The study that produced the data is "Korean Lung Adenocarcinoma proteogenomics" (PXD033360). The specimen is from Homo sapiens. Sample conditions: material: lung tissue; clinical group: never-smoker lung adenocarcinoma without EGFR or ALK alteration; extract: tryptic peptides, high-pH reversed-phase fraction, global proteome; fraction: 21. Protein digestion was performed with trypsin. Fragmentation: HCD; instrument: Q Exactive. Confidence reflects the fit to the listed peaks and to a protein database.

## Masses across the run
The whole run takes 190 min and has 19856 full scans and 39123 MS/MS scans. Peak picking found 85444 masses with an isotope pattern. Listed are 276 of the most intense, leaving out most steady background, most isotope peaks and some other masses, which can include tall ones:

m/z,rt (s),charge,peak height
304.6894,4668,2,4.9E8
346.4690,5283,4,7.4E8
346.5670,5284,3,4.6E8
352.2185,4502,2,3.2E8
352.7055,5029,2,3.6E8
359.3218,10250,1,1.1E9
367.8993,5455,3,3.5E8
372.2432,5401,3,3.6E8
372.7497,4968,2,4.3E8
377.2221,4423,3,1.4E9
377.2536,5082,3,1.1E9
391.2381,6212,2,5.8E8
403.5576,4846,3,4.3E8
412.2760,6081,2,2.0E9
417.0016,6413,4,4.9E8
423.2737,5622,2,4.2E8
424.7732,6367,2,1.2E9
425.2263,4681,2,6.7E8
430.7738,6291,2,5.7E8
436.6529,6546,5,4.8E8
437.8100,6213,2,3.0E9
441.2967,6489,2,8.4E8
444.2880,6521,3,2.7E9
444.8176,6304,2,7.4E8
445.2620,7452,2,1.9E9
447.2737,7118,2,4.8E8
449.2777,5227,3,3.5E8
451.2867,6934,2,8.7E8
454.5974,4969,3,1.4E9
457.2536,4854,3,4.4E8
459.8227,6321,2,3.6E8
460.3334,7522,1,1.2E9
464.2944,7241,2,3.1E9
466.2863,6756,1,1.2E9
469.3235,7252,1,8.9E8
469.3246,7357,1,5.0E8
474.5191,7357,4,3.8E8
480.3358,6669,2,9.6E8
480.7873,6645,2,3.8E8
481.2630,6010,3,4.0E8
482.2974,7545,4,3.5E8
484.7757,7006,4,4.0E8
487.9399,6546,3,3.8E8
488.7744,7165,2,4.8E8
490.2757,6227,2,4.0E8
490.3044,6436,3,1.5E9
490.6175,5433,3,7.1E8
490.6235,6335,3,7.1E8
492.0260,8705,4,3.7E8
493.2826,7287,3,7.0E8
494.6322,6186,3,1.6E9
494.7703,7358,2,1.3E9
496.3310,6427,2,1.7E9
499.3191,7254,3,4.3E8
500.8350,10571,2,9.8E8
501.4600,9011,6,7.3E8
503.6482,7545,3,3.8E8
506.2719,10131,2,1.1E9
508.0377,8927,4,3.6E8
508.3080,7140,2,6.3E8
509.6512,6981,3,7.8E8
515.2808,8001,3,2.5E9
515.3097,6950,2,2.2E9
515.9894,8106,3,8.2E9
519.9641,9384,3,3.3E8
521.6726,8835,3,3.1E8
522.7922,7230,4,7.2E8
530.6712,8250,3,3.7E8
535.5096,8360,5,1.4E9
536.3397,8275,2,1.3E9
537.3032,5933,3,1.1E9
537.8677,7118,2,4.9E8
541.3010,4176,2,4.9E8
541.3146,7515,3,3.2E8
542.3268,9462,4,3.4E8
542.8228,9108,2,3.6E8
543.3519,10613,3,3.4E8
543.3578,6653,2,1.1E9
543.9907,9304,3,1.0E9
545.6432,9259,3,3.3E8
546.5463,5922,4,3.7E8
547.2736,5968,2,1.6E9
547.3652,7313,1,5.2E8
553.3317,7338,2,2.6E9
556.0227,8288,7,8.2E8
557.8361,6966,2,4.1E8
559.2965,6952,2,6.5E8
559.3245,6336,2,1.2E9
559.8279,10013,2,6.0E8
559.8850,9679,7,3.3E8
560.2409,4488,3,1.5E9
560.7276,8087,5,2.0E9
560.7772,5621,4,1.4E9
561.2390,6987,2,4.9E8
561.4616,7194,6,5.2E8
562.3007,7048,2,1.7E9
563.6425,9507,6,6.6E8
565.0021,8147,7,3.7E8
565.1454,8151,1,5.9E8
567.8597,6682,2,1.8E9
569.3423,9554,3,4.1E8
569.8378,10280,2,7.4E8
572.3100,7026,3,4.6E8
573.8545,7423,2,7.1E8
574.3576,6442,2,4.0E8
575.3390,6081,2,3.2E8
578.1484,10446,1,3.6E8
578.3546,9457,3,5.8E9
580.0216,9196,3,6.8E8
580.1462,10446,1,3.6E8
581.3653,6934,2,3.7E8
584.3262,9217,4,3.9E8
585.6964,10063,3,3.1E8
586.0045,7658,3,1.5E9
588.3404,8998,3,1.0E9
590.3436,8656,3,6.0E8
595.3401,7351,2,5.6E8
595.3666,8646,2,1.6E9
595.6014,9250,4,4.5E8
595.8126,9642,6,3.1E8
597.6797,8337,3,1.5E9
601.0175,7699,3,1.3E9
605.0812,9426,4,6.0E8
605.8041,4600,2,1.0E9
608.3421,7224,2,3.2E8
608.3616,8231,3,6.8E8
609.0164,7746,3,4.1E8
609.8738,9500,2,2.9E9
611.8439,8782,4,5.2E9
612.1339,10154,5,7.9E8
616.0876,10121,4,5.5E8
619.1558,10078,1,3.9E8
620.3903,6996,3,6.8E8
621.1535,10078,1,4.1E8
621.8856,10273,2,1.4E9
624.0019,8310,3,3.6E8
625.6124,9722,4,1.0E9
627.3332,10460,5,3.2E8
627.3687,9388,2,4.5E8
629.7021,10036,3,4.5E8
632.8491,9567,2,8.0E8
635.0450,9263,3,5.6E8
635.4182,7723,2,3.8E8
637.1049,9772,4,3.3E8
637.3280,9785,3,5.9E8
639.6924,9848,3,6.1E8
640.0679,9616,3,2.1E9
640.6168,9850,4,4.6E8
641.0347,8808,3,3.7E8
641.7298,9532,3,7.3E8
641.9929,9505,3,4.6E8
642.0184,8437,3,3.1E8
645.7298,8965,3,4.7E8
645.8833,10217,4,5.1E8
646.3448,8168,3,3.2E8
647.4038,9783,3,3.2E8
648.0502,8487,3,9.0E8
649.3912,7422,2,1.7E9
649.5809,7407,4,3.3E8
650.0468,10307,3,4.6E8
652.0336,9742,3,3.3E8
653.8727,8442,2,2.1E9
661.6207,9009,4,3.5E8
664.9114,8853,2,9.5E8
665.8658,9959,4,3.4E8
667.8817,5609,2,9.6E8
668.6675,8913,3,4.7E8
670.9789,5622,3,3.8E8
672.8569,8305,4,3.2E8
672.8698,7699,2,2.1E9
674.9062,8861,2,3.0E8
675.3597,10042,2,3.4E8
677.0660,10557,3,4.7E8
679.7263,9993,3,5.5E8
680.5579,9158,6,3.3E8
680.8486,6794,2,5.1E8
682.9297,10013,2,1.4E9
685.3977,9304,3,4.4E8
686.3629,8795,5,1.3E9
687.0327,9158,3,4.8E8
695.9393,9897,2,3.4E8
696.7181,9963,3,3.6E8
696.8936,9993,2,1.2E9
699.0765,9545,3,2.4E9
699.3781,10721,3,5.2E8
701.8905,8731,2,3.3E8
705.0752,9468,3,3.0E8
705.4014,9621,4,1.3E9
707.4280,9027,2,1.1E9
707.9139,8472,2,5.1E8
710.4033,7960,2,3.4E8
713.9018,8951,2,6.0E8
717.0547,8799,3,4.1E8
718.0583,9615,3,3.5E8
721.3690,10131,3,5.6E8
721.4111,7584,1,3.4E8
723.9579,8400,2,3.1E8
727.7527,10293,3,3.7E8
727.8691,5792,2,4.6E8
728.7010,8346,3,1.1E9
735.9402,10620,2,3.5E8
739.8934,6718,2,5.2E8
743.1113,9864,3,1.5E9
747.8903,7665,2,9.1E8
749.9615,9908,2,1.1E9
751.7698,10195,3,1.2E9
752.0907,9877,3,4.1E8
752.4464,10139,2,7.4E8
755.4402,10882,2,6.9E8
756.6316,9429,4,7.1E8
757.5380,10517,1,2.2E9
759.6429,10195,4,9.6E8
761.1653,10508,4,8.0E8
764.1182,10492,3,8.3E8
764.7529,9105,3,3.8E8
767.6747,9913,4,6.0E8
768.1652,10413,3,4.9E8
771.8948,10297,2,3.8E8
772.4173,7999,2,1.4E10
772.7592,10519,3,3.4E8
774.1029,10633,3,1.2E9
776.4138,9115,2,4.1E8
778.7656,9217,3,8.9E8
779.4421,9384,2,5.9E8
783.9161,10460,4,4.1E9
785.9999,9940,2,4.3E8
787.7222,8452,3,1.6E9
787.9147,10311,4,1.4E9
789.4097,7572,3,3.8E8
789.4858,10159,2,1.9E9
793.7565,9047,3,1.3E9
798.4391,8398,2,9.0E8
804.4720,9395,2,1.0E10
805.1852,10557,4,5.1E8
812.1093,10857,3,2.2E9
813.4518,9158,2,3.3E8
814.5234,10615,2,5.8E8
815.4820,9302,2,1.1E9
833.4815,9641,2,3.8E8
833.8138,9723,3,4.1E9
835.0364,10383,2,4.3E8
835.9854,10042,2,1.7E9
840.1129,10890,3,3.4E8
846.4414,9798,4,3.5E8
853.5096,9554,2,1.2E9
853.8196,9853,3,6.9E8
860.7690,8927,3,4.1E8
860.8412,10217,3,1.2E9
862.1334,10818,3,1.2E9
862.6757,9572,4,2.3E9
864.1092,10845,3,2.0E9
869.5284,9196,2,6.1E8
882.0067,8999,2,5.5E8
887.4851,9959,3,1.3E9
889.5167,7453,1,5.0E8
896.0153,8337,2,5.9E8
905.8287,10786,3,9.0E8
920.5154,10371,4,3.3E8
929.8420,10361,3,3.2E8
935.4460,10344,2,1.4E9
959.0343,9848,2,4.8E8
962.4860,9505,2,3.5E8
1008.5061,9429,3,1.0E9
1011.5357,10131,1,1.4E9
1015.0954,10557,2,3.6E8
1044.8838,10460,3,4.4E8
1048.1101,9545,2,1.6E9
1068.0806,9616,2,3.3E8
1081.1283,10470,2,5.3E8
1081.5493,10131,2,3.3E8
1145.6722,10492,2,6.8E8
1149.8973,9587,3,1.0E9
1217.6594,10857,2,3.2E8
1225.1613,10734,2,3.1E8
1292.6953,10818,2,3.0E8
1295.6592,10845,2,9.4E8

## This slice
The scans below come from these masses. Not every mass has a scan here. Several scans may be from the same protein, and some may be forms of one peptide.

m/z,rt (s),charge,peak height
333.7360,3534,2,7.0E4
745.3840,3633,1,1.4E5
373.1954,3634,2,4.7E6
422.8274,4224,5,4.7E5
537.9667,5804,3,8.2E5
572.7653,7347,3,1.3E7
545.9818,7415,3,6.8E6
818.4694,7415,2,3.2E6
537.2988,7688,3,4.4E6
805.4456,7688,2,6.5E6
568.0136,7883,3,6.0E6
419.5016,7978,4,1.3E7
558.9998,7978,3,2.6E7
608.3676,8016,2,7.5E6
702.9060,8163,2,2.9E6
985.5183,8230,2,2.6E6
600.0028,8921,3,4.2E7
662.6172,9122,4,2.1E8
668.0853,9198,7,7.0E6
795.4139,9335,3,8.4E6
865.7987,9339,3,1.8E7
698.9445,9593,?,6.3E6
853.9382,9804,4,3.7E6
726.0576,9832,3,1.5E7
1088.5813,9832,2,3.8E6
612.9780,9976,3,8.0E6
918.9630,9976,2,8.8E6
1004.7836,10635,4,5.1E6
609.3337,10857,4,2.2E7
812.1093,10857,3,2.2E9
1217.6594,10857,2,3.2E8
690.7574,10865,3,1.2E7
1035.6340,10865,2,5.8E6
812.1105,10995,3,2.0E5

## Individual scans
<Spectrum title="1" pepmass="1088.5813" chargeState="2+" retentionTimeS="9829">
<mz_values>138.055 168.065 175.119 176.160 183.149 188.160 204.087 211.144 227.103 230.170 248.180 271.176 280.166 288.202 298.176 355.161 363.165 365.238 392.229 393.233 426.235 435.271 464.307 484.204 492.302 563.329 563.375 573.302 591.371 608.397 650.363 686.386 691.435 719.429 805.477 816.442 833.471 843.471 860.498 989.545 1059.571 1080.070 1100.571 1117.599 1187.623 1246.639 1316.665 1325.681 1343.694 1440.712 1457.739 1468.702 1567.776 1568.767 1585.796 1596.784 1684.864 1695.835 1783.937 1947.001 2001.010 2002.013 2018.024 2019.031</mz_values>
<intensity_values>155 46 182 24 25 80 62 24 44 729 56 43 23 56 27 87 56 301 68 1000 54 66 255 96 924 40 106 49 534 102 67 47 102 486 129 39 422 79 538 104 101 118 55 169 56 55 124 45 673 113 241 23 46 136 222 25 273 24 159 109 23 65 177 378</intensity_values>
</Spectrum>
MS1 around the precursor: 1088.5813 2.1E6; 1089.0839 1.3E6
Assignments: 175.119 -> y1, 288.202 -> y2, 435.271 -> y3, 563.329 -> y4, 650.363 -> y5, 860.498 -> y7, 989.545 -> y8, 1117.599 -> y9, 1246.639 -> y10, 1343.694 -> y11, 1457.739 -> y12, 1585.796 -> y13, 1684.864 -> y14, 1783.937 -> y15, 393.233 -> b1, 492.302 -> b2, 591.371 -> b3, 719.429 -> b4, 833.471 -> b5, 1059.571 -> b7, 1187.623 -> b8, 1316.665 -> b9, 271.176 -> y2-NH3, 843.471 -> y7-NH3, 1100.571 -> y9-NH3, 1325.681 -> y11-H2O, 1440.712 -> y12-NH3, 1567.776 -> y13-H2O, 1568.767 -> y13-NH3, 816.442 -> b5-NH3, 365.238 -> a1, 464.307 -> a2, 563.375 -> a3, 691.435 -> a4, 805.477 -> a5, 1080.070 -> prec-NH3^2, 183.149 -> internal PL-CO, 211.144 -> internal PL, 227.103 -> internal PE, 280.166 -> internal PLS-H2O, 298.176 -> internal PLS, 355.161 -> internal PEQ, 363.165 -> internal SQF, 426.235 -> internal PLSQ, 484.204 -> internal PEQE, 573.302 -> internal PLSQF, 686.386 -> internal PLSQFL, 230.170 -> tag ion
Candidate: [TMT6plex]-YVVQNPEQEPLSQFLR (confident, 99%)
From: Protein POF1B (POF1B, Q8WVV4)

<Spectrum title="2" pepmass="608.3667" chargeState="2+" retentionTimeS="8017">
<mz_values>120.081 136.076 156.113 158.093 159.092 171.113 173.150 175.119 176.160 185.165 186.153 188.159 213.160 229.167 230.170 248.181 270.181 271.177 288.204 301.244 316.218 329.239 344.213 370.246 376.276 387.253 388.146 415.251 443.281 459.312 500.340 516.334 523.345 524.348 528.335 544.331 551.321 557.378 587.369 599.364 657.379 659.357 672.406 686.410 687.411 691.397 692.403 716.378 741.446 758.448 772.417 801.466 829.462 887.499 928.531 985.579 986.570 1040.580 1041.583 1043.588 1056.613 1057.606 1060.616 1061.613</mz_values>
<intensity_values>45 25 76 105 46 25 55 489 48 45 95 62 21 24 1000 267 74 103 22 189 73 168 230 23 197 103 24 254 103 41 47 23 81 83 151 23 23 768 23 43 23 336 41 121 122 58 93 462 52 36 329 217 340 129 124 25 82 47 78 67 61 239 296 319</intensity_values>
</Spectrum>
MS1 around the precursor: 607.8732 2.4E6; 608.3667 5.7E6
Assignments: 175.119 -> y1, 288.204 -> y2, 557.378 -> y5, 672.406 -> y6, 887.499 -> y8, 329.239 -> b1, 443.281 -> b2, 544.331 -> b3, 659.357 -> b4, 716.378 -> b5, 829.462 -> b6, 928.531 -> b7, 158.093 -> y1-NH3, 271.177 -> y2-NH3, 370.246 -> y3-NH3, 301.244 -> a1, 516.334 -> a3, 801.466 -> a6, 599.364 -> prec-H2O^2, 270.181 -> internal GLV, 388.146 -> internal NTDG, 230.170 -> tag ion
Candidate: [TMT6plex]-VNTDGLVLR (confident, 99%)
From: Protein virilizer homolog (VIRMA, Q69YN4)

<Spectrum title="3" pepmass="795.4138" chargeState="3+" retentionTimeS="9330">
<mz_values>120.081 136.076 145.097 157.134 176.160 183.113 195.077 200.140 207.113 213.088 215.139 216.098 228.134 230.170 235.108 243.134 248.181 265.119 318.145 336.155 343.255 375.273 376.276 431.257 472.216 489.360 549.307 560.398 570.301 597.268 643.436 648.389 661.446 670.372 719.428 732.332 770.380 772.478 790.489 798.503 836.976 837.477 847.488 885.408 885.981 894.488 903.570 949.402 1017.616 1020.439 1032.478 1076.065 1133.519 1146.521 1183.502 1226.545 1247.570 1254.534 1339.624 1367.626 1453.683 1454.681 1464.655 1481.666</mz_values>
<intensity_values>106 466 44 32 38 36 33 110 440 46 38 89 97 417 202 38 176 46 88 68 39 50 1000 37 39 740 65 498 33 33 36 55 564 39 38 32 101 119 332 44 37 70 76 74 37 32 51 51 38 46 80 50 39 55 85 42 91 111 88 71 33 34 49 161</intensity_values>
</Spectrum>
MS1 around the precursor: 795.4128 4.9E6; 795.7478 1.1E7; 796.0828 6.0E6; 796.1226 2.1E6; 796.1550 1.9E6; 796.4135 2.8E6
Assignments: 376.276 -> y1, 489.360 -> y2, 560.398 -> y3, 661.446 -> y4, 790.489 -> y5, 903.570 -> y6, 1017.616 -> y7, 836.976 -> y13^2, 894.488 -> y14^2, 235.108 -> b2, 336.155 -> b3, 597.268 -> b5, 1183.502 -> b10, 1254.534 -> b11, 1367.626 -> b12, 1481.666 -> b13, 643.436 -> y4-H2O, 772.478 -> y5-H2O, 885.981 -> y14-NH3^2, 318.145 -> b3-H2O, 732.332 -> b13-H2O^2, 207.113 -> a2, 1226.545 -> a11, 1339.624 -> a12, 200.140 -> internal LN-CO, 215.139 -> internal IE-CO, 216.098 -> internal TN, 228.134 -> internal LN, 243.134 -> internal IE, 265.119 -> internal YT, 472.216 -> internal DAER, 120.081 -> immonium F, 136.076 -> immonium Y, 230.170 -> tag ion, 837.477 -> y13^2+i
Candidate: AYTNFDAERDALNIETAIK[TMT6plex] (confident, 99%)
From: Annexin A2 (ANXA2, P07355) (or a close relative)

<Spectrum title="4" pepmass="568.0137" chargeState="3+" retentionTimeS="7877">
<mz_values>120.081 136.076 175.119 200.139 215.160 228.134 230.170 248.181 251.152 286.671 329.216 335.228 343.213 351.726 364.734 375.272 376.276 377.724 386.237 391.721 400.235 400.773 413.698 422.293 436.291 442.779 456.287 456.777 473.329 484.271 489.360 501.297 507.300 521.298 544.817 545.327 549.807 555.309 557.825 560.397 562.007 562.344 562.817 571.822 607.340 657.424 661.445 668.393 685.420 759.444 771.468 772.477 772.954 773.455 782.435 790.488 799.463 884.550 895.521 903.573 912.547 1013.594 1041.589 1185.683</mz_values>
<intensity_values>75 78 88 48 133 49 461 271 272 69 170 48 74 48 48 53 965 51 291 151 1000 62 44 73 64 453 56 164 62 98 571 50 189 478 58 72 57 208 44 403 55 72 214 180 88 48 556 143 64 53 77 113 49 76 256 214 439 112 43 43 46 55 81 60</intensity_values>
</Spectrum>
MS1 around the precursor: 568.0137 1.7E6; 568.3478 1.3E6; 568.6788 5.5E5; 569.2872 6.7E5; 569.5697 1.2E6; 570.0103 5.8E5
Compared with scan 3, the neutral mass is about 682.20 Da lighter. The peaks in common include that scan's y1, y2, y3, y4, y5 and y6. Shifted by that mass: scan 3's b10 to 501.297 (b2 here), b12 to 685.420 (b4 here), b13 to 799.463 (b5 here).
Assignments: 376.276 -> y1, 489.360 -> y2, 560.397 -> y3, 661.445 -> y4, 790.488 -> y5, 903.573 -> y6, 501.297 -> b2, 251.152 -> b2^2, 286.671 -> b3^2, 685.420 -> b4, 343.213 -> b4^2, 799.463 -> b5, 400.235 -> b5^2, 912.547 -> b6, 456.777 -> b6^2, 1041.589 -> b7, 521.298 -> b7^2, 571.822 -> b8^2, 607.340 -> b9^2, 772.477 -> y5-H2O, 773.455 -> y5-NH3, 484.271 -> b2-NH3, 555.309 -> b3-NH3, 668.393 -> b4-NH3, 782.435 -> b5-NH3, 391.721 -> b5-NH3^2, 895.521 -> b6-NH3, 562.817 -> b8-H2O^2, 657.424 -> a4, 771.468 -> a5, 884.550 -> a6, 1013.594 -> a7, 562.007 -> prec-H2O^3, 200.139 -> internal LN-CO, 228.134 -> internal LN, 230.170 -> tag ion, 562.344 -> prec-H2O^3+i
Candidate: [TMT6plex]-RDALNIETAIK[TMT6plex] (confident, 99%)
From: Annexin A2 (ANXA2, P07355) (or a close relative)

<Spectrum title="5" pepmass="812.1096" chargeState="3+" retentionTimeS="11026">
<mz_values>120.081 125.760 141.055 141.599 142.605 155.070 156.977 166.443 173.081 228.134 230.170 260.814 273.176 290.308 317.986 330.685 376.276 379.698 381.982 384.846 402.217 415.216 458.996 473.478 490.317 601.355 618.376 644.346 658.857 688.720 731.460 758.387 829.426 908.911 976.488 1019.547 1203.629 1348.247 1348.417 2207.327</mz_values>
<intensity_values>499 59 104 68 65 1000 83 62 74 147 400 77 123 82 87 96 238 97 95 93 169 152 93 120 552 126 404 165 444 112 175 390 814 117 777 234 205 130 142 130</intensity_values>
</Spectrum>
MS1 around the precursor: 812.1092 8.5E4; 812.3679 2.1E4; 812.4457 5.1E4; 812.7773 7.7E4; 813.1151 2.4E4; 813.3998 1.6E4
Assignments: 376.276 -> y1, 490.317 -> y2, 618.376 -> y3, 731.460 -> y4, 1019.547 -> y6, 402.217 -> b2, 644.346 -> b4, 758.387 -> b5, 829.426 -> b6, 976.488 -> b7, 1203.629 -> b9, 601.355 -> y3-NH3, 228.134 -> internal LN, 120.081 -> immonium F, 230.170 -> tag ion
Candidate: [TMT6plex]-GDLENAFLNLVQC[Carbamidomethyl]IQNK[TMT6plex] (confident, 99%)
From: Annexin A2 (ANXA2, P07355)

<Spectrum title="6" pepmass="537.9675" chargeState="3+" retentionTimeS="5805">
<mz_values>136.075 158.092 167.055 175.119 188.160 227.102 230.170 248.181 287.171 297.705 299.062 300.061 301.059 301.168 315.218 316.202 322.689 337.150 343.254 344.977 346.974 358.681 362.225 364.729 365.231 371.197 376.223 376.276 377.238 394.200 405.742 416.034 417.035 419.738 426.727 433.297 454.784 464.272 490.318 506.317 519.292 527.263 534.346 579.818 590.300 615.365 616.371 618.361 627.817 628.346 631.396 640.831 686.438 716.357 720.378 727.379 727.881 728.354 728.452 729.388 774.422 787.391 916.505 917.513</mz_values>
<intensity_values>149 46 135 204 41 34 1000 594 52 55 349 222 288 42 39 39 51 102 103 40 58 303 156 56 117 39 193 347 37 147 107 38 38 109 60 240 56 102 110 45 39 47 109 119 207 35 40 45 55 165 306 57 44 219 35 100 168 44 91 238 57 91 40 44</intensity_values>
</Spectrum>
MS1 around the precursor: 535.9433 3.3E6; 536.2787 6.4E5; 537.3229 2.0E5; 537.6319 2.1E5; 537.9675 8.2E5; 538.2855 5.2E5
Assignments: 376.276 -> y1, 534.346 -> y3, 631.396 -> y4, 316.202 -> y4^2, 728.452 -> y5, 364.729 -> y5^2, 377.238 -> b1, 464.272 -> b2, 301.168 -> b3^2, 716.357 -> b4, 358.681 -> b4^2, 787.391 -> b5, 394.200 -> b5^2, 230.170 -> tag ion
Candidate: [TMT6plex]-FSHDAPPPGTK[TMT6plex] (confident, 98%)
From: Chromatin-remodeling ATPase INO80 (INO80, Q9ULG1)

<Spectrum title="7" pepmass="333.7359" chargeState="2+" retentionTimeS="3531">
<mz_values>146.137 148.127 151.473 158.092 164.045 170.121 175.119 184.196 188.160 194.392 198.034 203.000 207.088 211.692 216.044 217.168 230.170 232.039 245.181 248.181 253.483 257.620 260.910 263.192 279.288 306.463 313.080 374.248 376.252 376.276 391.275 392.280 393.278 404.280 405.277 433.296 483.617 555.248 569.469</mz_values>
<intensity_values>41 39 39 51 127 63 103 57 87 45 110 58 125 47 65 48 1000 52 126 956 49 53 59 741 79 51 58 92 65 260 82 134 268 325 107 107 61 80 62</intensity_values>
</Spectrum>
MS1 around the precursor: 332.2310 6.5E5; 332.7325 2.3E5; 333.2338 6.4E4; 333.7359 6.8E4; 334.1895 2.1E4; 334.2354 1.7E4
Assignments: -
Candidate: no confident match

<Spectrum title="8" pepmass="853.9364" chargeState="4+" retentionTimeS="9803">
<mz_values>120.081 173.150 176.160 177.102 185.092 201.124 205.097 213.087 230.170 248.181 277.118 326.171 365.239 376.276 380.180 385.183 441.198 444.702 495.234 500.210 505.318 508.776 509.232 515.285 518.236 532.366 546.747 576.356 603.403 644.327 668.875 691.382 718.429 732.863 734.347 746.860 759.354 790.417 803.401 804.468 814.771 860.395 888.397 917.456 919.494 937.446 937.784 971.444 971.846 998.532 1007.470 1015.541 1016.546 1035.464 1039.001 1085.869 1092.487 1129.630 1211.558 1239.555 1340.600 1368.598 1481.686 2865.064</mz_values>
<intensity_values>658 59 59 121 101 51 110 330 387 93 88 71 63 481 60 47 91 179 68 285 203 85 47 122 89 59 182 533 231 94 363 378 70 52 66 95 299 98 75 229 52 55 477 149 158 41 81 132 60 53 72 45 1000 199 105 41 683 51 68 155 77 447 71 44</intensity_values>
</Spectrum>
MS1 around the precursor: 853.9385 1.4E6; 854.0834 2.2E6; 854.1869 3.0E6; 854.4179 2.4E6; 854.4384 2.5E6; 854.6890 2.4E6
Assignments: 376.276 -> y1, 532.366 -> y3, 603.403 -> y4, 718.429 -> y5, 668.875 -> y10^2, 790.417 -> y12^2, 746.860 -> b11^2, 803.401 -> b12^2, 917.456 -> b14^2, 1039.001 -> b16^2, 937.446 -> b22^3, 230.170 -> tag ion, 937.784 -> b22^3+i
Candidate: [TMT6plex]-RAEDGS[Formyl]VIDYELIDQDARDLYDAGVK[TMT6plex] (doubtful, 30%) or something else (leaning, 70%)
From: Annexin A2 (ANXA2, P07355), if the peptide is right

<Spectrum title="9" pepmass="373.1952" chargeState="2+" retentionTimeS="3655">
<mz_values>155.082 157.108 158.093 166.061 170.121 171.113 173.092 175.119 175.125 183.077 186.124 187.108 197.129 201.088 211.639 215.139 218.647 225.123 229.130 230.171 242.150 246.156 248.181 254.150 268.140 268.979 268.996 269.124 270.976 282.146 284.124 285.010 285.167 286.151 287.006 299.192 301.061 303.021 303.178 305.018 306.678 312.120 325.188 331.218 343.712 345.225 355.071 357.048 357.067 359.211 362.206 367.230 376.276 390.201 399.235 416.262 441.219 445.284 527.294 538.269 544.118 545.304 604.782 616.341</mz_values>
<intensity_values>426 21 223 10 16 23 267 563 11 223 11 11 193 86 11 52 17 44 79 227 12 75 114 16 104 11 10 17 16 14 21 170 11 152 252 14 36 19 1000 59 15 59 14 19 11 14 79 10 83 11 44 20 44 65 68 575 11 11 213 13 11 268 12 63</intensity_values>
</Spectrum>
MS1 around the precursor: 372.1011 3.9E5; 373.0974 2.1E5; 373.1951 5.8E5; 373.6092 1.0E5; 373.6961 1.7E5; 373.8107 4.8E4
Assignments: 175.119 -> y1, 246.156 -> y2, 303.178 -> y3, 416.262 -> y4, 545.304 -> y5, 201.088 -> b2, 157.108 -> y1-H2O, 158.093 -> y1-NH3, 229.130 -> y2-NH3, 285.167 -> y3-H2O, 286.151 -> y3-NH3, 399.235 -> y4-NH3, 527.294 -> y5-H2O, 183.077 -> b2-H2O, 312.120 -> b3-H2O, 173.092 -> a2, 171.113 -> internal LG, 242.150 -> internal LGA
Candidate: [Acetyl]-ASELGAR (confident, 99%)
From: Chromatin-remodeling ATPase INO80 (INO80, Q9ULG1)

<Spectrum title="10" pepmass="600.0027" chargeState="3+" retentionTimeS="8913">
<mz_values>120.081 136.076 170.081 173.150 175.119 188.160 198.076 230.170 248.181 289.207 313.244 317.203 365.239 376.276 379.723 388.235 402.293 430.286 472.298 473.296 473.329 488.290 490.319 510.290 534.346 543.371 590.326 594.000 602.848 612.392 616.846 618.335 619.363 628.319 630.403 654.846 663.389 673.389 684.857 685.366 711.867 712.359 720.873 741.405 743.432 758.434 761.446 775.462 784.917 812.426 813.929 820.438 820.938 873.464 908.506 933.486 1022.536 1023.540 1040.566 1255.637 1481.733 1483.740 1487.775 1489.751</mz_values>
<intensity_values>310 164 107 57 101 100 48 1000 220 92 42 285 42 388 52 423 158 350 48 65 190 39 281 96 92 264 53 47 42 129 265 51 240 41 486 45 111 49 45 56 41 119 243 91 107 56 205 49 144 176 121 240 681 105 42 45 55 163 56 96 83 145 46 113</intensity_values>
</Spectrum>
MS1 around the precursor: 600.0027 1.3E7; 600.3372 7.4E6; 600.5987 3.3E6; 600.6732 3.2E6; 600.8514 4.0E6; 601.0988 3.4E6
Assignments: 376.276 -> y1, 490.319 -> y2, 619.363 -> y3, 775.462 -> y4, 388.235 -> y4^2, 1255.637 -> y8, 628.319 -> y8^2, 684.857 -> y9^2, 741.405 -> y10^2, 317.203 -> b1, 430.286 -> b2, 543.371 -> b3, 630.403 -> b4, 761.446 -> b5, 908.506 -> b6, 1023.540 -> b7, 590.326 -> b8^2, 654.846 -> b9^2, 711.867 -> b10^2, 473.296 -> y2-NH3, 758.434 -> y4-NH3, 379.723 -> y4-NH3^2, 873.464 -> y5-NH3, 612.392 -> b4-H2O, 743.432 -> b5-H2O, 289.207 -> a1, 402.293 -> a2, 594.000 -> prec-H2O^3, 120.081 -> immonium F, 230.170 -> tag ion
Candidate: [TMT6plex]-SIISMFDRENK[TMT6plex] (confident, 99%)
From: Programmed cell death protein 6 (PDCD6, O75340)

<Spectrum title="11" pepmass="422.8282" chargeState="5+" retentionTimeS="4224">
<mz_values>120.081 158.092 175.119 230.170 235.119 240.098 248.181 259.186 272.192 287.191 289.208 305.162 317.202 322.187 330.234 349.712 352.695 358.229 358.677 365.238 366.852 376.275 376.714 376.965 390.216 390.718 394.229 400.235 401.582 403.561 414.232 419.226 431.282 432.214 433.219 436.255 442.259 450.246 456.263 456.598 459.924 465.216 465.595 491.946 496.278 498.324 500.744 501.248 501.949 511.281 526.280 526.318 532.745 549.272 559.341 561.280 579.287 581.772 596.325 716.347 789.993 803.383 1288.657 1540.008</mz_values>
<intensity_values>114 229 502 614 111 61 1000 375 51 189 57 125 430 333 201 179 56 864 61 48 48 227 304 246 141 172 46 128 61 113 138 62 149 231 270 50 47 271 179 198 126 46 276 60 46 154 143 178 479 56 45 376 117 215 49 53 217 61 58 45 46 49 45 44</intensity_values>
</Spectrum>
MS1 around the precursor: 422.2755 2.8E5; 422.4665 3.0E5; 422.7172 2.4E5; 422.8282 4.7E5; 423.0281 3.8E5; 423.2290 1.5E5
Assignments: 175.119 -> y1, 322.187 -> y2, 450.246 -> y3, 579.287 -> y4, 716.347 -> y5, 358.677 -> y5^2, 803.383 -> y6, 317.202 -> b1, 349.712 -> b4^2, 414.232 -> b5^2, 403.561 -> b8^3, 465.595 -> b10^3, 511.281 -> b11^3, 158.092 -> y1-NH3, 305.162 -> y2-NH3, 433.219 -> y3-NH3, 561.280 -> y4-H2O, 596.325 -> b8-NH3^2, 289.208 -> a1, 419.226 -> prec-H2O^5, 120.081 -> immonium F, 230.170 -> tag ion
Candidate: [TMT6plex]-SPQREPQRVSHEQFR (confident, 99%)
From: Serine/threonine-protein kinase PAK 4 (PAK4, O96013)

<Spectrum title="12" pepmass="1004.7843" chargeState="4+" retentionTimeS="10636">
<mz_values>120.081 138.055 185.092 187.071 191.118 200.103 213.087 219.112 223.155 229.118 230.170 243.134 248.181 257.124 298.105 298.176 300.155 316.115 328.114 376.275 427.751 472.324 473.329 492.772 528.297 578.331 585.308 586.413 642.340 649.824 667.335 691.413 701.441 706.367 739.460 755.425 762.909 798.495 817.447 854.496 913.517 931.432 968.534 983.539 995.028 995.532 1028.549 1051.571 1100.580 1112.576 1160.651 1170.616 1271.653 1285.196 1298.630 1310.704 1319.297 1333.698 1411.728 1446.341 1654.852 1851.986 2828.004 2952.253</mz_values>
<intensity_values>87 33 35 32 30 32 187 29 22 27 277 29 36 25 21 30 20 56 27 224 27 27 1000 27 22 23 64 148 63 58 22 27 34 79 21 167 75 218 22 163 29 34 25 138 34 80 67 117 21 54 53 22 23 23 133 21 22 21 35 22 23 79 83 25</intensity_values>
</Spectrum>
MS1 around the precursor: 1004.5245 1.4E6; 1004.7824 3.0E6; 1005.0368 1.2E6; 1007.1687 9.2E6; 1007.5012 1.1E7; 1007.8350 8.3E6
Assignments: 376.275 -> y1, 473.329 -> y2, 586.413 -> y3, 701.441 -> y4, 798.495 -> y5, 913.517 -> y6, 1028.549 -> y7, 528.297 -> b4, 642.340 -> b6, 755.425 -> b7, 854.496 -> b8, 983.539 -> b9, 1112.576 -> b10, 1298.630 -> b12, 1411.728 -> b13, 1851.986 -> b17, 995.028 -> b18^2, 1051.571 -> b19^2, 1285.196 -> b24^2, 185.092 -> internal DP-CO, 187.071 -> internal EG, 191.118 -> internal AF-CO, 200.103 -> internal AQ, 213.087 -> internal DP, 219.112 -> internal AF, 229.118 -> internal VE, 243.134 -> internal EL, 257.124 -> internal GAQ, 298.105 -> internal EEG-H2O, 300.155 -> internal GEL, 316.115 -> internal EEG, 328.114 -> internal DDP, 120.081 -> immonium F, 230.170 -> tag ion, 995.532 -> b18^2+i
Candidate: [TMT6plex]-SGPGGGLVEEGELIEVVHLPLEGAQAFADDPDIPK[TMT6plex] via the M+2 peak (confident, 98%)
From: Uridine diphosphate glucose pyrophosphatase NUDT14 (NUDT14, O95848)

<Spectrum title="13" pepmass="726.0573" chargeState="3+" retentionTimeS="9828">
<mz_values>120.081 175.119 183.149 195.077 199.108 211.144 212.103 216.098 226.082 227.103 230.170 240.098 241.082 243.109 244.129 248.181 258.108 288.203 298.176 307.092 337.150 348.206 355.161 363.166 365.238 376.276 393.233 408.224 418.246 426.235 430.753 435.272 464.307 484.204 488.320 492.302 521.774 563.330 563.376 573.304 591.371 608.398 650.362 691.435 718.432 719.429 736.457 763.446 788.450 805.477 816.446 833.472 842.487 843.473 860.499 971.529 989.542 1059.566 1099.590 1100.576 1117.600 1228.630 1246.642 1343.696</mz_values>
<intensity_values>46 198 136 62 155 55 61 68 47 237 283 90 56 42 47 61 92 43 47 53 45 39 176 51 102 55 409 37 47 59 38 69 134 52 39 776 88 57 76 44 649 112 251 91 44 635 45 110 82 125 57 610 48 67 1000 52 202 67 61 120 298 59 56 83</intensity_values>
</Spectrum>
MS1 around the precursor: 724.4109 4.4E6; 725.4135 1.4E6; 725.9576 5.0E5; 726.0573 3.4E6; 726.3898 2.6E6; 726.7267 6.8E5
The same neutral mass as scan 1, at another charge and at about the same time. Shared peaks include that scan's y3, y4, y5, y7, y8, y9, y10 and y11.
Assignments: 175.119 -> y1, 288.203 -> y2, 435.272 -> y3, 563.330 -> y4, 650.362 -> y5, 763.446 -> y6, 860.499 -> y7, 430.753 -> y7^2, 989.542 -> y8, 1117.600 -> y9, 1246.642 -> y10, 1343.696 -> y11, 393.233 -> b1, 492.302 -> b2, 591.371 -> b3, 719.429 -> b4, 833.472 -> b5, 1059.566 -> b7, 418.246 -> y3-NH3, 842.487 -> y7-H2O, 843.473 -> y7-NH3, 971.529 -> y8-H2O, 1099.590 -> y9-H2O, 1100.576 -> y9-NH3, 1228.630 -> y10-H2O, 816.446 -> b5-NH3, 365.238 -> a1, 464.307 -> a2, 563.376 -> a3, 691.435 -> a4, 805.477 -> a5, 183.149 -> internal PL-CO, 199.108 -> internal PE-CO, 211.144 -> internal PL, 212.103 -> internal NP, 216.098 -> internal SQ, 227.103 -> internal PE, 240.098 -> internal EQ-H2O, 243.109 -> internal QN, 258.108 -> internal EQ, 298.176 -> internal PLS, 337.150 -> internal PEQ-H2O, 355.161 -> internal PEQ, 363.166 -> internal SQF, 426.235 -> internal PLSQ, 484.204 -> internal PEQE, 573.304 -> internal PLSQF, 120.081 -> immonium F, 230.170 -> tag ion
Candidate: [TMT6plex]-YVVQNPEQEPLSQFLR (confident, 99%)
From: Protein POF1B (POF1B, Q8WVV4)

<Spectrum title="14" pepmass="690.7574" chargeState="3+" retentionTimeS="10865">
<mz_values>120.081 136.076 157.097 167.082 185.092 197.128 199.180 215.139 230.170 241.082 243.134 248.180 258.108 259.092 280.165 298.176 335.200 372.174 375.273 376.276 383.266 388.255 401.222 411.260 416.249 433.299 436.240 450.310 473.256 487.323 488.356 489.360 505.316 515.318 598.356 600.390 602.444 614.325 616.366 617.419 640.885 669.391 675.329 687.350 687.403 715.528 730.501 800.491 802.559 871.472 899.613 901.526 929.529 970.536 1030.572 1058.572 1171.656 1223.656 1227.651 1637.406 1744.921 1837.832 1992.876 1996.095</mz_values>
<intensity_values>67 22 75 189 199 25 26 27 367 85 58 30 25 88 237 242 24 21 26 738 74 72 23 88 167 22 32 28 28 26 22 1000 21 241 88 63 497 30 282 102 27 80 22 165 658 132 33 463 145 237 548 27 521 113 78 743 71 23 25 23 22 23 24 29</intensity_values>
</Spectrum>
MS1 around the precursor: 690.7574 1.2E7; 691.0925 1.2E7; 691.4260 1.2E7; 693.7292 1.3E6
Assignments: 376.276 -> y1, 489.360 -> y2, 602.444 -> y3, 715.528 -> y4, 802.559 -> y5, 899.613 -> y6, 450.310 -> y6^2, 416.249 -> b1, 515.318 -> b2, 616.366 -> b3, 687.403 -> b4, 800.491 -> b5, 929.529 -> b6, 1058.572 -> b7, 1171.656 -> b8, 598.356 -> b3-H2O, 669.391 -> b4-H2O, 388.255 -> a1, 487.323 -> a2, 1030.572 -> a7, 157.097 -> internal PS-CO, 167.082 -> internal PS-H2O, 185.092 -> internal PS, 215.139 -> internal LE-CO, 241.082 -> internal EE-H2O, 243.134 -> internal LE, 259.092 -> internal EE, 280.165 -> internal IPS-H2O, 298.176 -> internal IPS, 372.174 -> internal LEE, 411.260 -> internal IPSL, 230.170 -> tag ion
Candidate: [TMT6plex]-WVTALEEIPSLIIK[TMT6plex] (confident, 99%)
From: Protein virilizer homolog (VIRMA, Q69YN4)

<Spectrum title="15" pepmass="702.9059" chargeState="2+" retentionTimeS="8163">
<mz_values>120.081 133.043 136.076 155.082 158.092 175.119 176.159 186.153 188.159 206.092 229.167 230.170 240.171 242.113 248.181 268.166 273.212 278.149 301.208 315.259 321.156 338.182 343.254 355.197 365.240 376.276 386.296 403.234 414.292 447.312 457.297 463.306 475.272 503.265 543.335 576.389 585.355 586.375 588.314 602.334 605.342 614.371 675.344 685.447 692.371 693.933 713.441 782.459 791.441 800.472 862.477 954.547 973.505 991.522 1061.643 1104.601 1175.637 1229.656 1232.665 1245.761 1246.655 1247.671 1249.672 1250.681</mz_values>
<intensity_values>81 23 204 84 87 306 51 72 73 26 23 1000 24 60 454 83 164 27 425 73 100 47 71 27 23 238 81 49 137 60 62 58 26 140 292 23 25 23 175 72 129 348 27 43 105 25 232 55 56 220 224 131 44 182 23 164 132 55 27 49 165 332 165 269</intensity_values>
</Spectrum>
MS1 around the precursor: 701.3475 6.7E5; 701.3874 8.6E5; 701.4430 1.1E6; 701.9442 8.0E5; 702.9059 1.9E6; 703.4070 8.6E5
Assignments: 175.119 -> y1, 338.182 -> y2, 605.342 -> y5, 692.371 -> y6, 791.441 -> y7, 862.477 -> y8, 991.522 -> y9, 1104.601 -> y10, 301.208 -> b1, 414.292 -> b2, 543.335 -> b3, 614.371 -> b4, 713.441 -> b5, 800.472 -> b6, 954.547 -> b8, 158.092 -> y1-NH3, 321.156 -> y2-NH3, 588.314 -> y5-NH3, 675.344 -> y6-NH3, 973.505 -> y9-H2O, 782.459 -> b6-H2O, 273.212 -> a1, 386.296 -> a2, 586.375 -> a4, 685.447 -> a5, 155.082 -> internal PG, 242.113 -> internal SPG, 268.166 -> internal PGL, 355.197 -> internal AVSP, 136.076 -> immonium Y, 230.170 -> tag ion
Candidate: [TMT6plex]-AIEAVSPGLYR (confident, 99%)
From: Copper-transporting ATPase 1 (ATP7A, Q04656)

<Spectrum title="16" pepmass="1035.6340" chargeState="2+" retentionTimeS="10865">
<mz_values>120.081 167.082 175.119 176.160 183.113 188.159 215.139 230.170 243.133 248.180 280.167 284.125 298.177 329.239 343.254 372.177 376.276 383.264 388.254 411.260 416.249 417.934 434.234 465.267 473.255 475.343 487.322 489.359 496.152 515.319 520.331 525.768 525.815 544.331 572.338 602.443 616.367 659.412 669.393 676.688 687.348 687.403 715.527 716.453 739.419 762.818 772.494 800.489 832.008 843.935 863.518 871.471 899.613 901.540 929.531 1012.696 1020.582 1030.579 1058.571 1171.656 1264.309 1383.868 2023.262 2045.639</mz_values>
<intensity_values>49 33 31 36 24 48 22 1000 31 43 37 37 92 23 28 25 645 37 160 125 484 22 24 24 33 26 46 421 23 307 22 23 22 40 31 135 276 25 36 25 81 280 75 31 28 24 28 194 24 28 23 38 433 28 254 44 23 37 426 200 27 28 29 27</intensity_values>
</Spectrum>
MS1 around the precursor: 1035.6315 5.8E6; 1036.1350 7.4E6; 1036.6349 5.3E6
Same neutral mass as scan 14, in a different charge state and at about the same time. The peaks in common include scan 14's b6, b7, b8, y1, y2, y3, y4 and y6.
Assignments: 376.276 -> y1, 489.359 -> y2, 602.443 -> y3, 715.527 -> y4, 899.613 -> y6, 1012.696 -> y7, 1383.868 -> y10, 416.249 -> b1, 515.319 -> b2, 616.367 -> b3, 687.403 -> b4, 800.489 -> b5, 929.531 -> b6, 1058.571 -> b7, 1171.656 -> b8, 669.393 -> b4-H2O, 388.254 -> a1, 487.322 -> a2, 659.412 -> a4, 772.494 -> a5, 901.540 -> a6, 1030.579 -> a7, 215.139 -> internal LE-CO, 243.133 -> internal LE, 280.167 -> internal IPS-H2O, 298.177 -> internal IPS, 372.177 -> internal LEE, 411.260 -> internal IPSL, 230.170 -> tag ion
Candidate: [TMT6plex]-WVTALEEIPSLIIK[TMT6plex] (confident, 99%)
From: Protein virilizer homolog (VIRMA, Q69YN4)

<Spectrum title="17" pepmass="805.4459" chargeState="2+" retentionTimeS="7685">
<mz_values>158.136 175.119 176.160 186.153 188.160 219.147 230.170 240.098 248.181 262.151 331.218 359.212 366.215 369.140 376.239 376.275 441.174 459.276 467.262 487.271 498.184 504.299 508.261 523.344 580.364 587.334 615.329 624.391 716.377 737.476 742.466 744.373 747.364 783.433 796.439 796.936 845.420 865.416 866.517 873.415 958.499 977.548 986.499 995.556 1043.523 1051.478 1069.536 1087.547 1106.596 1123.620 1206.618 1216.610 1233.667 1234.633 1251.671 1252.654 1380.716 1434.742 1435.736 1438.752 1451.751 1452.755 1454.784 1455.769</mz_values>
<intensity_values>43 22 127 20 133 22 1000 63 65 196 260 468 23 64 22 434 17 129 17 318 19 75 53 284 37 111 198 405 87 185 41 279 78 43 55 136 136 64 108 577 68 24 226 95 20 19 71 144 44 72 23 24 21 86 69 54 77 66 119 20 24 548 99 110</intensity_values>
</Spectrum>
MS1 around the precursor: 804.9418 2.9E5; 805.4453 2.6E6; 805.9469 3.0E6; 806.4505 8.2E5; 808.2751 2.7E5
Assignments: 376.275 -> y1, 523.344 -> y2, 624.391 -> y3, 737.476 -> y4, 866.517 -> y5, 995.556 -> y6, 1123.620 -> y7, 1251.671 -> y8, 359.212 -> b1, 487.271 -> b2, 615.329 -> b3, 744.373 -> b4, 873.415 -> b5, 986.499 -> b6, 1087.547 -> b7, 977.548 -> y6-H2O, 1106.596 -> y7-NH3, 1233.667 -> y8-H2O, 1069.536 -> b7-H2O, 1216.610 -> b8-H2O, 331.218 -> a1, 459.276 -> a2, 587.334 -> a3, 716.377 -> a4, 845.420 -> a5, 958.499 -> a6, 796.439 -> prec-H2O^2, 796.936 -> prec-NH3^2, 230.170 -> tag ion
Candidate: [TMT6plex]-EQQEEITFK[TMT6plex] (confident, 99%)
From: Mucin-6 (MUC6, Q6W4X9)

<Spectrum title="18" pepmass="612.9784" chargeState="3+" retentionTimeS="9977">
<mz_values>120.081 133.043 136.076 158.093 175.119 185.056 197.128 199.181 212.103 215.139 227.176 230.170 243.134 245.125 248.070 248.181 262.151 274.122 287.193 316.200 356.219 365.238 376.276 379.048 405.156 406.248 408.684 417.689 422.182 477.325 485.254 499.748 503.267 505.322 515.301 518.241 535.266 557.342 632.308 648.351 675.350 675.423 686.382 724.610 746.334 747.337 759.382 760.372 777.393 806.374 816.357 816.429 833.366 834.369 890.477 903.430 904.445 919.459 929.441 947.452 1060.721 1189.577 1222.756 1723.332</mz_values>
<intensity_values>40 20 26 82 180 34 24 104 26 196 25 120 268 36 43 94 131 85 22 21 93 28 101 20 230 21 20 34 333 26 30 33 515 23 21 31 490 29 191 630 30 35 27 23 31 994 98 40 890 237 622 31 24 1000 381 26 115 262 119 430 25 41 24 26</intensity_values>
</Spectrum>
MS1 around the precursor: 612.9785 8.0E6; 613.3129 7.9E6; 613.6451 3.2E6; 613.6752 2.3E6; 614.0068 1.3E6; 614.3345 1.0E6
Assignments: 175.119 -> y1, 262.151 -> y2, 422.182 -> y3, 535.266 -> y4, 648.351 -> y5, 777.393 -> y6, 890.477 -> y7, 287.193 -> b1, 503.267 -> b3, 632.308 -> b4, 747.337 -> b5, 834.369 -> b6, 947.452 -> b7, 1189.577 -> b9, 158.093 -> y1-NH3, 245.125 -> y2-NH3, 405.156 -> y3-NH3, 518.241 -> y4-NH3, 759.382 -> y6-H2O, 760.372 -> y6-NH3, 485.254 -> b3-H2O, 816.357 -> b6-H2O, 929.441 -> b7-H2O, 806.374 -> a6, 919.459 -> a7, 199.181 -> internal LI-CO, 215.139 -> internal IE-CO, 227.176 -> internal LI, 243.134 -> internal IE, 248.070 -> internal C[Carbamidomethyl]S, 274.122 -> internal IC[Carbamidomethyl], 356.219 -> internal LIE, 133.043 -> immonium C(cam), 230.170 -> tag ion
Candidate: [TMT6plex]-GTDEDSLIEIIC[Carbamidomethyl]SR (confident, 99%)
From: Annexin A2 (ANXA2, P07355) (or a close relative)

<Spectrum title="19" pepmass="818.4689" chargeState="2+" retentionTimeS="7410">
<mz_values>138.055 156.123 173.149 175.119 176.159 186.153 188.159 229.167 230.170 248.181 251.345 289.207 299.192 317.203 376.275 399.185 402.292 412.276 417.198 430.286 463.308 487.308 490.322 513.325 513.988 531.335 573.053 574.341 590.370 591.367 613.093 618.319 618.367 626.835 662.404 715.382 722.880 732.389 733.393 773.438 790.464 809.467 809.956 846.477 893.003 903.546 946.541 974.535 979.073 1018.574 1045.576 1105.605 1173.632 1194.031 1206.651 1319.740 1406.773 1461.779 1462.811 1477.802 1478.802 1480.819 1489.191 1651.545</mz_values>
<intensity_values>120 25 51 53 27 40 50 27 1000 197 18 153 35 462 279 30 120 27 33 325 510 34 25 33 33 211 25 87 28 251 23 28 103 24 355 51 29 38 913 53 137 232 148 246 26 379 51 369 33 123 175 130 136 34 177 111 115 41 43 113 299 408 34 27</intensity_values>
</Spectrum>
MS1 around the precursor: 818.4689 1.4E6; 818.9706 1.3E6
Assignments: 376.275 -> y1, 463.308 -> y2, 591.367 -> y3, 662.404 -> y4, 790.464 -> y5, 903.546 -> y6, 1018.574 -> y7, 1105.605 -> y8, 1206.651 -> y9, 1319.740 -> y10, 317.203 -> b1, 430.286 -> b2, 531.335 -> b3, 618.367 -> b4, 733.393 -> b5, 846.477 -> b6, 974.535 -> b7, 1045.576 -> b8, 1173.632 -> b9, 574.341 -> y3-NH3, 773.438 -> y5-NH3, 412.276 -> b2-H2O, 513.325 -> b3-H2O, 715.382 -> b5-H2O, 289.207 -> a1, 402.292 -> a2, 590.370 -> a4, 946.541 -> a7, 809.467 -> prec-H2O^2, 809.956 -> prec-NH3^2, 417.198 -> internal LTSD, 230.170 -> tag ion
Candidate: [TMT6plex]-SLTSDLQAQSK[TMT6plex] (confident, 99%)
From: Vitronectin (VTN, P04004)

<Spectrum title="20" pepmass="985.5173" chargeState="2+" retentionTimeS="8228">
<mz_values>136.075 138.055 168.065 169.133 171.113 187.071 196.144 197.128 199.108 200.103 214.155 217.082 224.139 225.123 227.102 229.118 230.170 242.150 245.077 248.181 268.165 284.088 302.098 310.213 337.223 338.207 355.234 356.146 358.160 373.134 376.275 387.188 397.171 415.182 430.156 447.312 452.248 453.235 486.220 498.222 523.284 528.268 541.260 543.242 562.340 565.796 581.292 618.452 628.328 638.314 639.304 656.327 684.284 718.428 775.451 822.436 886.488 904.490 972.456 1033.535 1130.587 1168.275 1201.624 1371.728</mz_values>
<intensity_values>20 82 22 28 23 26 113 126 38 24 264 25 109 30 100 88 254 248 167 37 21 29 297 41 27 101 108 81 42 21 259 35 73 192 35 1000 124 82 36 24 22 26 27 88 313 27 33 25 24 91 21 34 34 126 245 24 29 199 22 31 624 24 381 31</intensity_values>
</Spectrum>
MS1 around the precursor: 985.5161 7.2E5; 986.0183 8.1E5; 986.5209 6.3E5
Assignments: 376.275 -> y1, 447.312 -> y2, 562.340 -> y3, 718.428 -> y5, 775.451 -> y6, 904.490 -> y7, 1033.535 -> y8, 1130.587 -> y9, 565.796 -> y9^2, 1201.624 -> y10, 1371.728 -> y12, 242.150 -> b2, 355.234 -> b3, 656.327 -> b6, 886.488 -> y7-H2O, 224.139 -> b2-H2O, 225.123 -> b2-NH3, 337.223 -> b3-H2O, 338.207 -> b3-NH3, 452.248 -> b4-H2O, 453.235 -> b4-NH3, 581.292 -> b5-H2O, 638.314 -> b6-H2O, 822.436 -> b8-H2O, 214.155 -> a2, 628.328 -> a6, 171.113 -> internal GI, 187.071 -> internal EG, 199.108 -> internal PE-CO, 217.082 -> internal DE-CO, 227.102 -> internal PE, 229.118 -> internal ID, 245.077 -> internal DE, 284.088 -> internal DEG-H2O, 302.098 -> internal DEG, 356.146 -> internal PEE, 358.160 -> internal IDE, 373.134 -> internal EEGG, 415.182 -> internal IDEG, 230.170 -> tag ion
Candidate: QLIDEGIAPEEGGVDAK[TMT6plex] (confident, 99%)
From: Zinc finger C3HC-type protein 1 (ZC3HC1, Q86WB0)

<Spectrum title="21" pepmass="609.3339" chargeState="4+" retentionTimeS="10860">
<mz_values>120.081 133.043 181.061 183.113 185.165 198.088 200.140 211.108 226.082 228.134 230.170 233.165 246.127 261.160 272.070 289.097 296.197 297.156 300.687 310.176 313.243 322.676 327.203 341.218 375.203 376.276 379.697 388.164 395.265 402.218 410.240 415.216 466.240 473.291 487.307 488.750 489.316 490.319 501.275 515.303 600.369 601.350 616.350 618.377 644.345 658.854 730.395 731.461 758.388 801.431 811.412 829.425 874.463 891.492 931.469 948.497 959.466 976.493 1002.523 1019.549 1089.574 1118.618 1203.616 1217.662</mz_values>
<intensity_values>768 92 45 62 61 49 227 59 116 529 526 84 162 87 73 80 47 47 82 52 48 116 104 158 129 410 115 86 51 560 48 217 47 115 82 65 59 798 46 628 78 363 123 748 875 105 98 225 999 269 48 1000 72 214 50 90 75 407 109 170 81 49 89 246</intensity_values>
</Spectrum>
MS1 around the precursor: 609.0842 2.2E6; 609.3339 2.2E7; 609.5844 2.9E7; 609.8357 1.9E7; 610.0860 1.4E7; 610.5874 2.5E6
Same neutral mass as scan 5, in a different charge state, but 3 min earlier. Recurring here: scan 5's b6, b7, b9, y1, y2, y3, y4 and y6.
Assignments: 376.276 -> y1, 490.319 -> y2, 618.377 -> y3, 731.461 -> y4, 891.492 -> y5, 1019.549 -> y6, 1118.618 -> y7, 616.350 -> y8^2, 402.218 -> b2, 515.303 -> b3, 644.345 -> b4, 758.388 -> b5, 829.425 -> b6, 976.493 -> b7, 1089.574 -> b8, 1203.616 -> b9, 473.291 -> y2-NH3, 600.369 -> y3-H2O, 601.350 -> y3-NH3, 874.463 -> y5-NH3, 1002.523 -> y6-NH3, 811.412 -> b6-H2O, 959.466 -> b7-NH3, 487.307 -> a3, 730.395 -> a5, 801.431 -> a6, 948.497 -> a7, 1217.662 -> prec^2, 200.140 -> internal LN-CO, 228.134 -> internal LN, 233.165 -> internal FL-CO, 261.160 -> internal FL, 289.097 -> internal QC[Carbamidomethyl], 327.203 -> internal NLV, 341.218 -> internal LNL, 375.203 -> internal FLN, 388.164 -> internal VQC[Carbamidomethyl], 120.081 -> immonium F, 133.043 -> immonium C(cam), 230.170 -> tag ion
Candidate: [TMT6plex]-GDLENAFLNLVQC[Carbamidomethyl]IQNK[TMT6plex] (confident, 99%)
From: Annexin A2 (ANXA2, P07355)

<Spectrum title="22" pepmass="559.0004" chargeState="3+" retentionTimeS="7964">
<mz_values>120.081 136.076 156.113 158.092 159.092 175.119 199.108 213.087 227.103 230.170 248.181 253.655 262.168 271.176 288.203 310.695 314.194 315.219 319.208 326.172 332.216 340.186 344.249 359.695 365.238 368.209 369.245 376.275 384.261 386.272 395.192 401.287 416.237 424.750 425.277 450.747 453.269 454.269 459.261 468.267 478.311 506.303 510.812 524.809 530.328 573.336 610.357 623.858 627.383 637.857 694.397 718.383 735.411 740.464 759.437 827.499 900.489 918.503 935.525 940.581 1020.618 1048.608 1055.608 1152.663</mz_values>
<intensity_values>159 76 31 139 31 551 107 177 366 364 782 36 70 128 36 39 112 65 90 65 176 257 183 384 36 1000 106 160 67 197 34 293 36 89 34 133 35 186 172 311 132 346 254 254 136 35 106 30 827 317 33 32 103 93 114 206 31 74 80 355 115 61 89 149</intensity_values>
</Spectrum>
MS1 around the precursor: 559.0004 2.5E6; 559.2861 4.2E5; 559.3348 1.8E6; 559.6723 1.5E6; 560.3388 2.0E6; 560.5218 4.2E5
Assignments: 175.119 -> y1, 288.203 -> y2, 401.287 -> y3, 530.328 -> y4, 627.383 -> y5, 314.194 -> y5^2, 740.464 -> y6, 827.499 -> y7, 940.581 -> y8, 1055.608 -> y9, 1152.663 -> y10, 386.272 -> b1, 262.168 -> b2^2, 310.695 -> b3^2, 735.411 -> b4, 368.209 -> b4^2, 424.750 -> b5^2, 935.525 -> b6, 468.267 -> b6^2, 1048.608 -> b7, 524.809 -> b7^2, 573.336 -> b8^2, 637.857 -> b9^2, 694.397 -> b10^2, 158.092 -> y1-NH3, 271.176 -> y2-NH3, 384.261 -> y3-NH3, 610.357 -> y5-NH3, 506.303 -> b2-NH3, 253.655 -> b2-NH3^2, 718.383 -> b4-NH3, 359.695 -> b4-NH3^2, 416.237 -> b5-NH3^2, 918.503 -> b6-NH3, 459.261 -> b6-H2O^2, 1020.618 -> a7, 199.108 -> internal PE-CO, 213.087 -> internal PD, 227.103 -> internal PE, 326.172 -> internal PDL, 340.186 -> internal IPE, 453.269 -> internal IPEL, 230.170 -> tag ion
Candidate: [TMT6plex]-RHPDLSIPELLR (confident, 99%)
From: Afamin (AFM, P43652)

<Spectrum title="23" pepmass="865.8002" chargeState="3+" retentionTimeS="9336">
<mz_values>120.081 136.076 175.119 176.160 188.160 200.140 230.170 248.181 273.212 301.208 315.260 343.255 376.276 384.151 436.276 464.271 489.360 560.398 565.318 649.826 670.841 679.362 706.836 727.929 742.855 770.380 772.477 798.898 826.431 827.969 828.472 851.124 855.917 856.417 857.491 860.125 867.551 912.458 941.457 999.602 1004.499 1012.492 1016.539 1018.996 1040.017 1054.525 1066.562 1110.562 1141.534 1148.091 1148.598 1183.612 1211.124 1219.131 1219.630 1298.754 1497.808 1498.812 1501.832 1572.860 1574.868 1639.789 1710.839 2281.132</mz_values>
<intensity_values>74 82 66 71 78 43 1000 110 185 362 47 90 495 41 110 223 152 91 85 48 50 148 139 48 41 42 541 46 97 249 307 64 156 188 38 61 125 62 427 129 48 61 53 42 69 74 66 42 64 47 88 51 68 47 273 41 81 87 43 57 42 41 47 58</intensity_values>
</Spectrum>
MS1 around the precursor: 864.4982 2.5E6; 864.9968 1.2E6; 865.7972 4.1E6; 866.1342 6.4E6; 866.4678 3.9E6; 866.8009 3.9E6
Relative to scan 3, the neutral mass is about 211.16 Da heavier. Recurring here: scan 3's y1, y2 and y3.
Assignments: 376.276 -> y1, 489.360 -> y2, 560.398 -> y3, 772.477 -> y5, 999.602 -> y7, 1298.754 -> y10, 727.929 -> y11^2, 827.969 -> y13^2, 1066.562 -> y17^2, 1148.091 -> y18^2, 301.208 -> b1, 464.271 -> b2, 565.318 -> b3, 679.362 -> b4, 826.431 -> b5, 941.457 -> b6, 1012.492 -> b7, 1141.534 -> b8, 706.836 -> b10^2, 798.898 -> b12^2, 1710.839 -> b13, 855.917 -> b13^2, 912.458 -> b14^2, 1110.562 -> b18^2, 867.551 -> y6-H2O, 273.212 -> a1, 436.276 -> a2, 860.125 -> prec-NH3^3, 120.081 -> immonium F, 136.076 -> immonium Y, 230.170 -> tag ion, 828.472 -> y13^2+i, 856.417 -> b13^2+i, 1148.598 -> y18^2+i
Candidate: [TMT6plex]-AYTNFDAERDALNIE[Dehydrated]TAIK[TMT6plex] (leaning, 65%) or [TMT6plex]-AYTNFDAERDALNIET[Dehydrated]AIK[TMT6plex] (doubtful, 20%)
Positional isomers that this scan does not fully resolve.
From: Annexin A2 (ANXA2, P07355) (or a close relative)

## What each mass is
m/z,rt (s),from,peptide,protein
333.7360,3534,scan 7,not assigned,-
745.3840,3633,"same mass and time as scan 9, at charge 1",[Acetyl]-ASELGAR,INO80
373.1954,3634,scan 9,[Acetyl]-ASELGAR,INO80
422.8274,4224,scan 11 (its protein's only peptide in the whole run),[TMT6plex]-SPQREPQRVSHEQFR,PAK4 (rests on one peptide)
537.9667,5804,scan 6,[TMT6plex]-FSHDAPPPGTK[TMT6plex],INO80
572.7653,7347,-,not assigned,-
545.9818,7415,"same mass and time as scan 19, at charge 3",[TMT6plex]-SLTSDLQAQSK[TMT6plex],VTN
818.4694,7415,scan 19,[TMT6plex]-SLTSDLQAQSK[TMT6plex],VTN
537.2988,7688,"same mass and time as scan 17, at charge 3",[TMT6plex]-EQQEEITFK[TMT6plex],MUC6
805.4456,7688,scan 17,[TMT6plex]-EQQEEITFK[TMT6plex],MUC6
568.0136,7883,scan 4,[TMT6plex]-RDALNIETAIK[TMT6plex],ANXA2 (or a close relative)
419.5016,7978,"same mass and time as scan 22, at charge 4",[TMT6plex]-RHPDLSIPELLR,AFM
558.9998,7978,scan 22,[TMT6plex]-RHPDLSIPELLR,AFM
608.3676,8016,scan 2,[TMT6plex]-VNTDGLVLR,VIRMA
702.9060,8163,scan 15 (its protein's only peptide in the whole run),[TMT6plex]-AIEAVSPGLYR,ATP7A (rests on one peptide)
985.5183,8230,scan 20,QLIDEGIAPEEGGVDAK[TMT6plex],ZC3HC1
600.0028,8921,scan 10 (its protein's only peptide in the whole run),[TMT6plex]-SIISMFDRENK[TMT6plex],PDCD6 (rests on one peptide)
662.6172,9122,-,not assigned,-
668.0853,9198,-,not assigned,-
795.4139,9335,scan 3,AYTNFDAERDALNIETAIK[TMT6plex],ANXA2 (or a close relative)
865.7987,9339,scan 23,[TMT6plex]-AYTNFDAERDALNIE[Dehydrated]TAIK[TMT6plex] (site uncertain),ANXA2 (or a close relative)
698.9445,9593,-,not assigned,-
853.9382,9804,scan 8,[TMT6plex]-RAEDGS[Formyl]VIDYELIDQDARDLYDAGVK[TMT6plex] (only a guess),"ANXA2, if the peptide is right"
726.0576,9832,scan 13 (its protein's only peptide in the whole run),[TMT6plex]-YVVQNPEQEPLSQFLR,POF1B (rests on one peptide)
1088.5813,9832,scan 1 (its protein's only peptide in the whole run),[TMT6plex]-YVVQNPEQEPLSQFLR,POF1B (rests on one peptide)
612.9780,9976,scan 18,[TMT6plex]-GTDEDSLIEIIC[Carbamidomethyl]SR,ANXA2 (or a close relative)
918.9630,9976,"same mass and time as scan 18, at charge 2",[TMT6plex]-GTDEDSLIEIIC[Carbamidomethyl]SR,ANXA2 (or a close relative)
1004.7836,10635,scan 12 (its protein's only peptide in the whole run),[TMT6plex]-SGPGGGLVEEGELIEVVHLPLEGAQAFADDPDIPK[TMT6plex] via the M+2 peak,NUDT14 (rests on one peptide)
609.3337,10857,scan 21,[TMT6plex]-GDLENAFLNLVQC[Carbamidomethyl]IQNK[TMT6plex],ANXA2
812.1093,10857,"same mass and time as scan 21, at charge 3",[TMT6plex]-GDLENAFLNLVQC[Carbamidomethyl]IQNK[TMT6plex],ANXA2
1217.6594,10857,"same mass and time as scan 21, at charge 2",[TMT6plex]-GDLENAFLNLVQC[Carbamidomethyl]IQNK[TMT6plex],ANXA2
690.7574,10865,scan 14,[TMT6plex]-WVTALEEIPSLIIK[TMT6plex],VIRMA
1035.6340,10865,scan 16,[TMT6plex]-WVTALEEIPSLIIK[TMT6plex],VIRMA
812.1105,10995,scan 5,[TMT6plex]-GDLENAFLNLVQC[Carbamidomethyl]IQNK[TMT6plex],ANXA2

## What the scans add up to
- Scans 2, 14 and 16: 2 peptides of Protein virilizer homolog (VIRMA, Q69YN4). These scans cover residues 106-114 and 400-413 of its 1812 residues.
- Scans 3, 4, 5, 18, 21 and 23: 4 peptides of Annexin A2 (ANXA2, P07355). These scans cover residues 29-47, 122-135 and 250-266 of its 339 residues. 3 of the peptides could also come from a close relative. Scan 8 may belong here too.
- Scans 6 and 9: 2 peptides of Chromatin-remodeling ATPase INO80 (INO80, Q9ULG1). These scans cover residues 2-8 and 254-264 of its 1556 residues.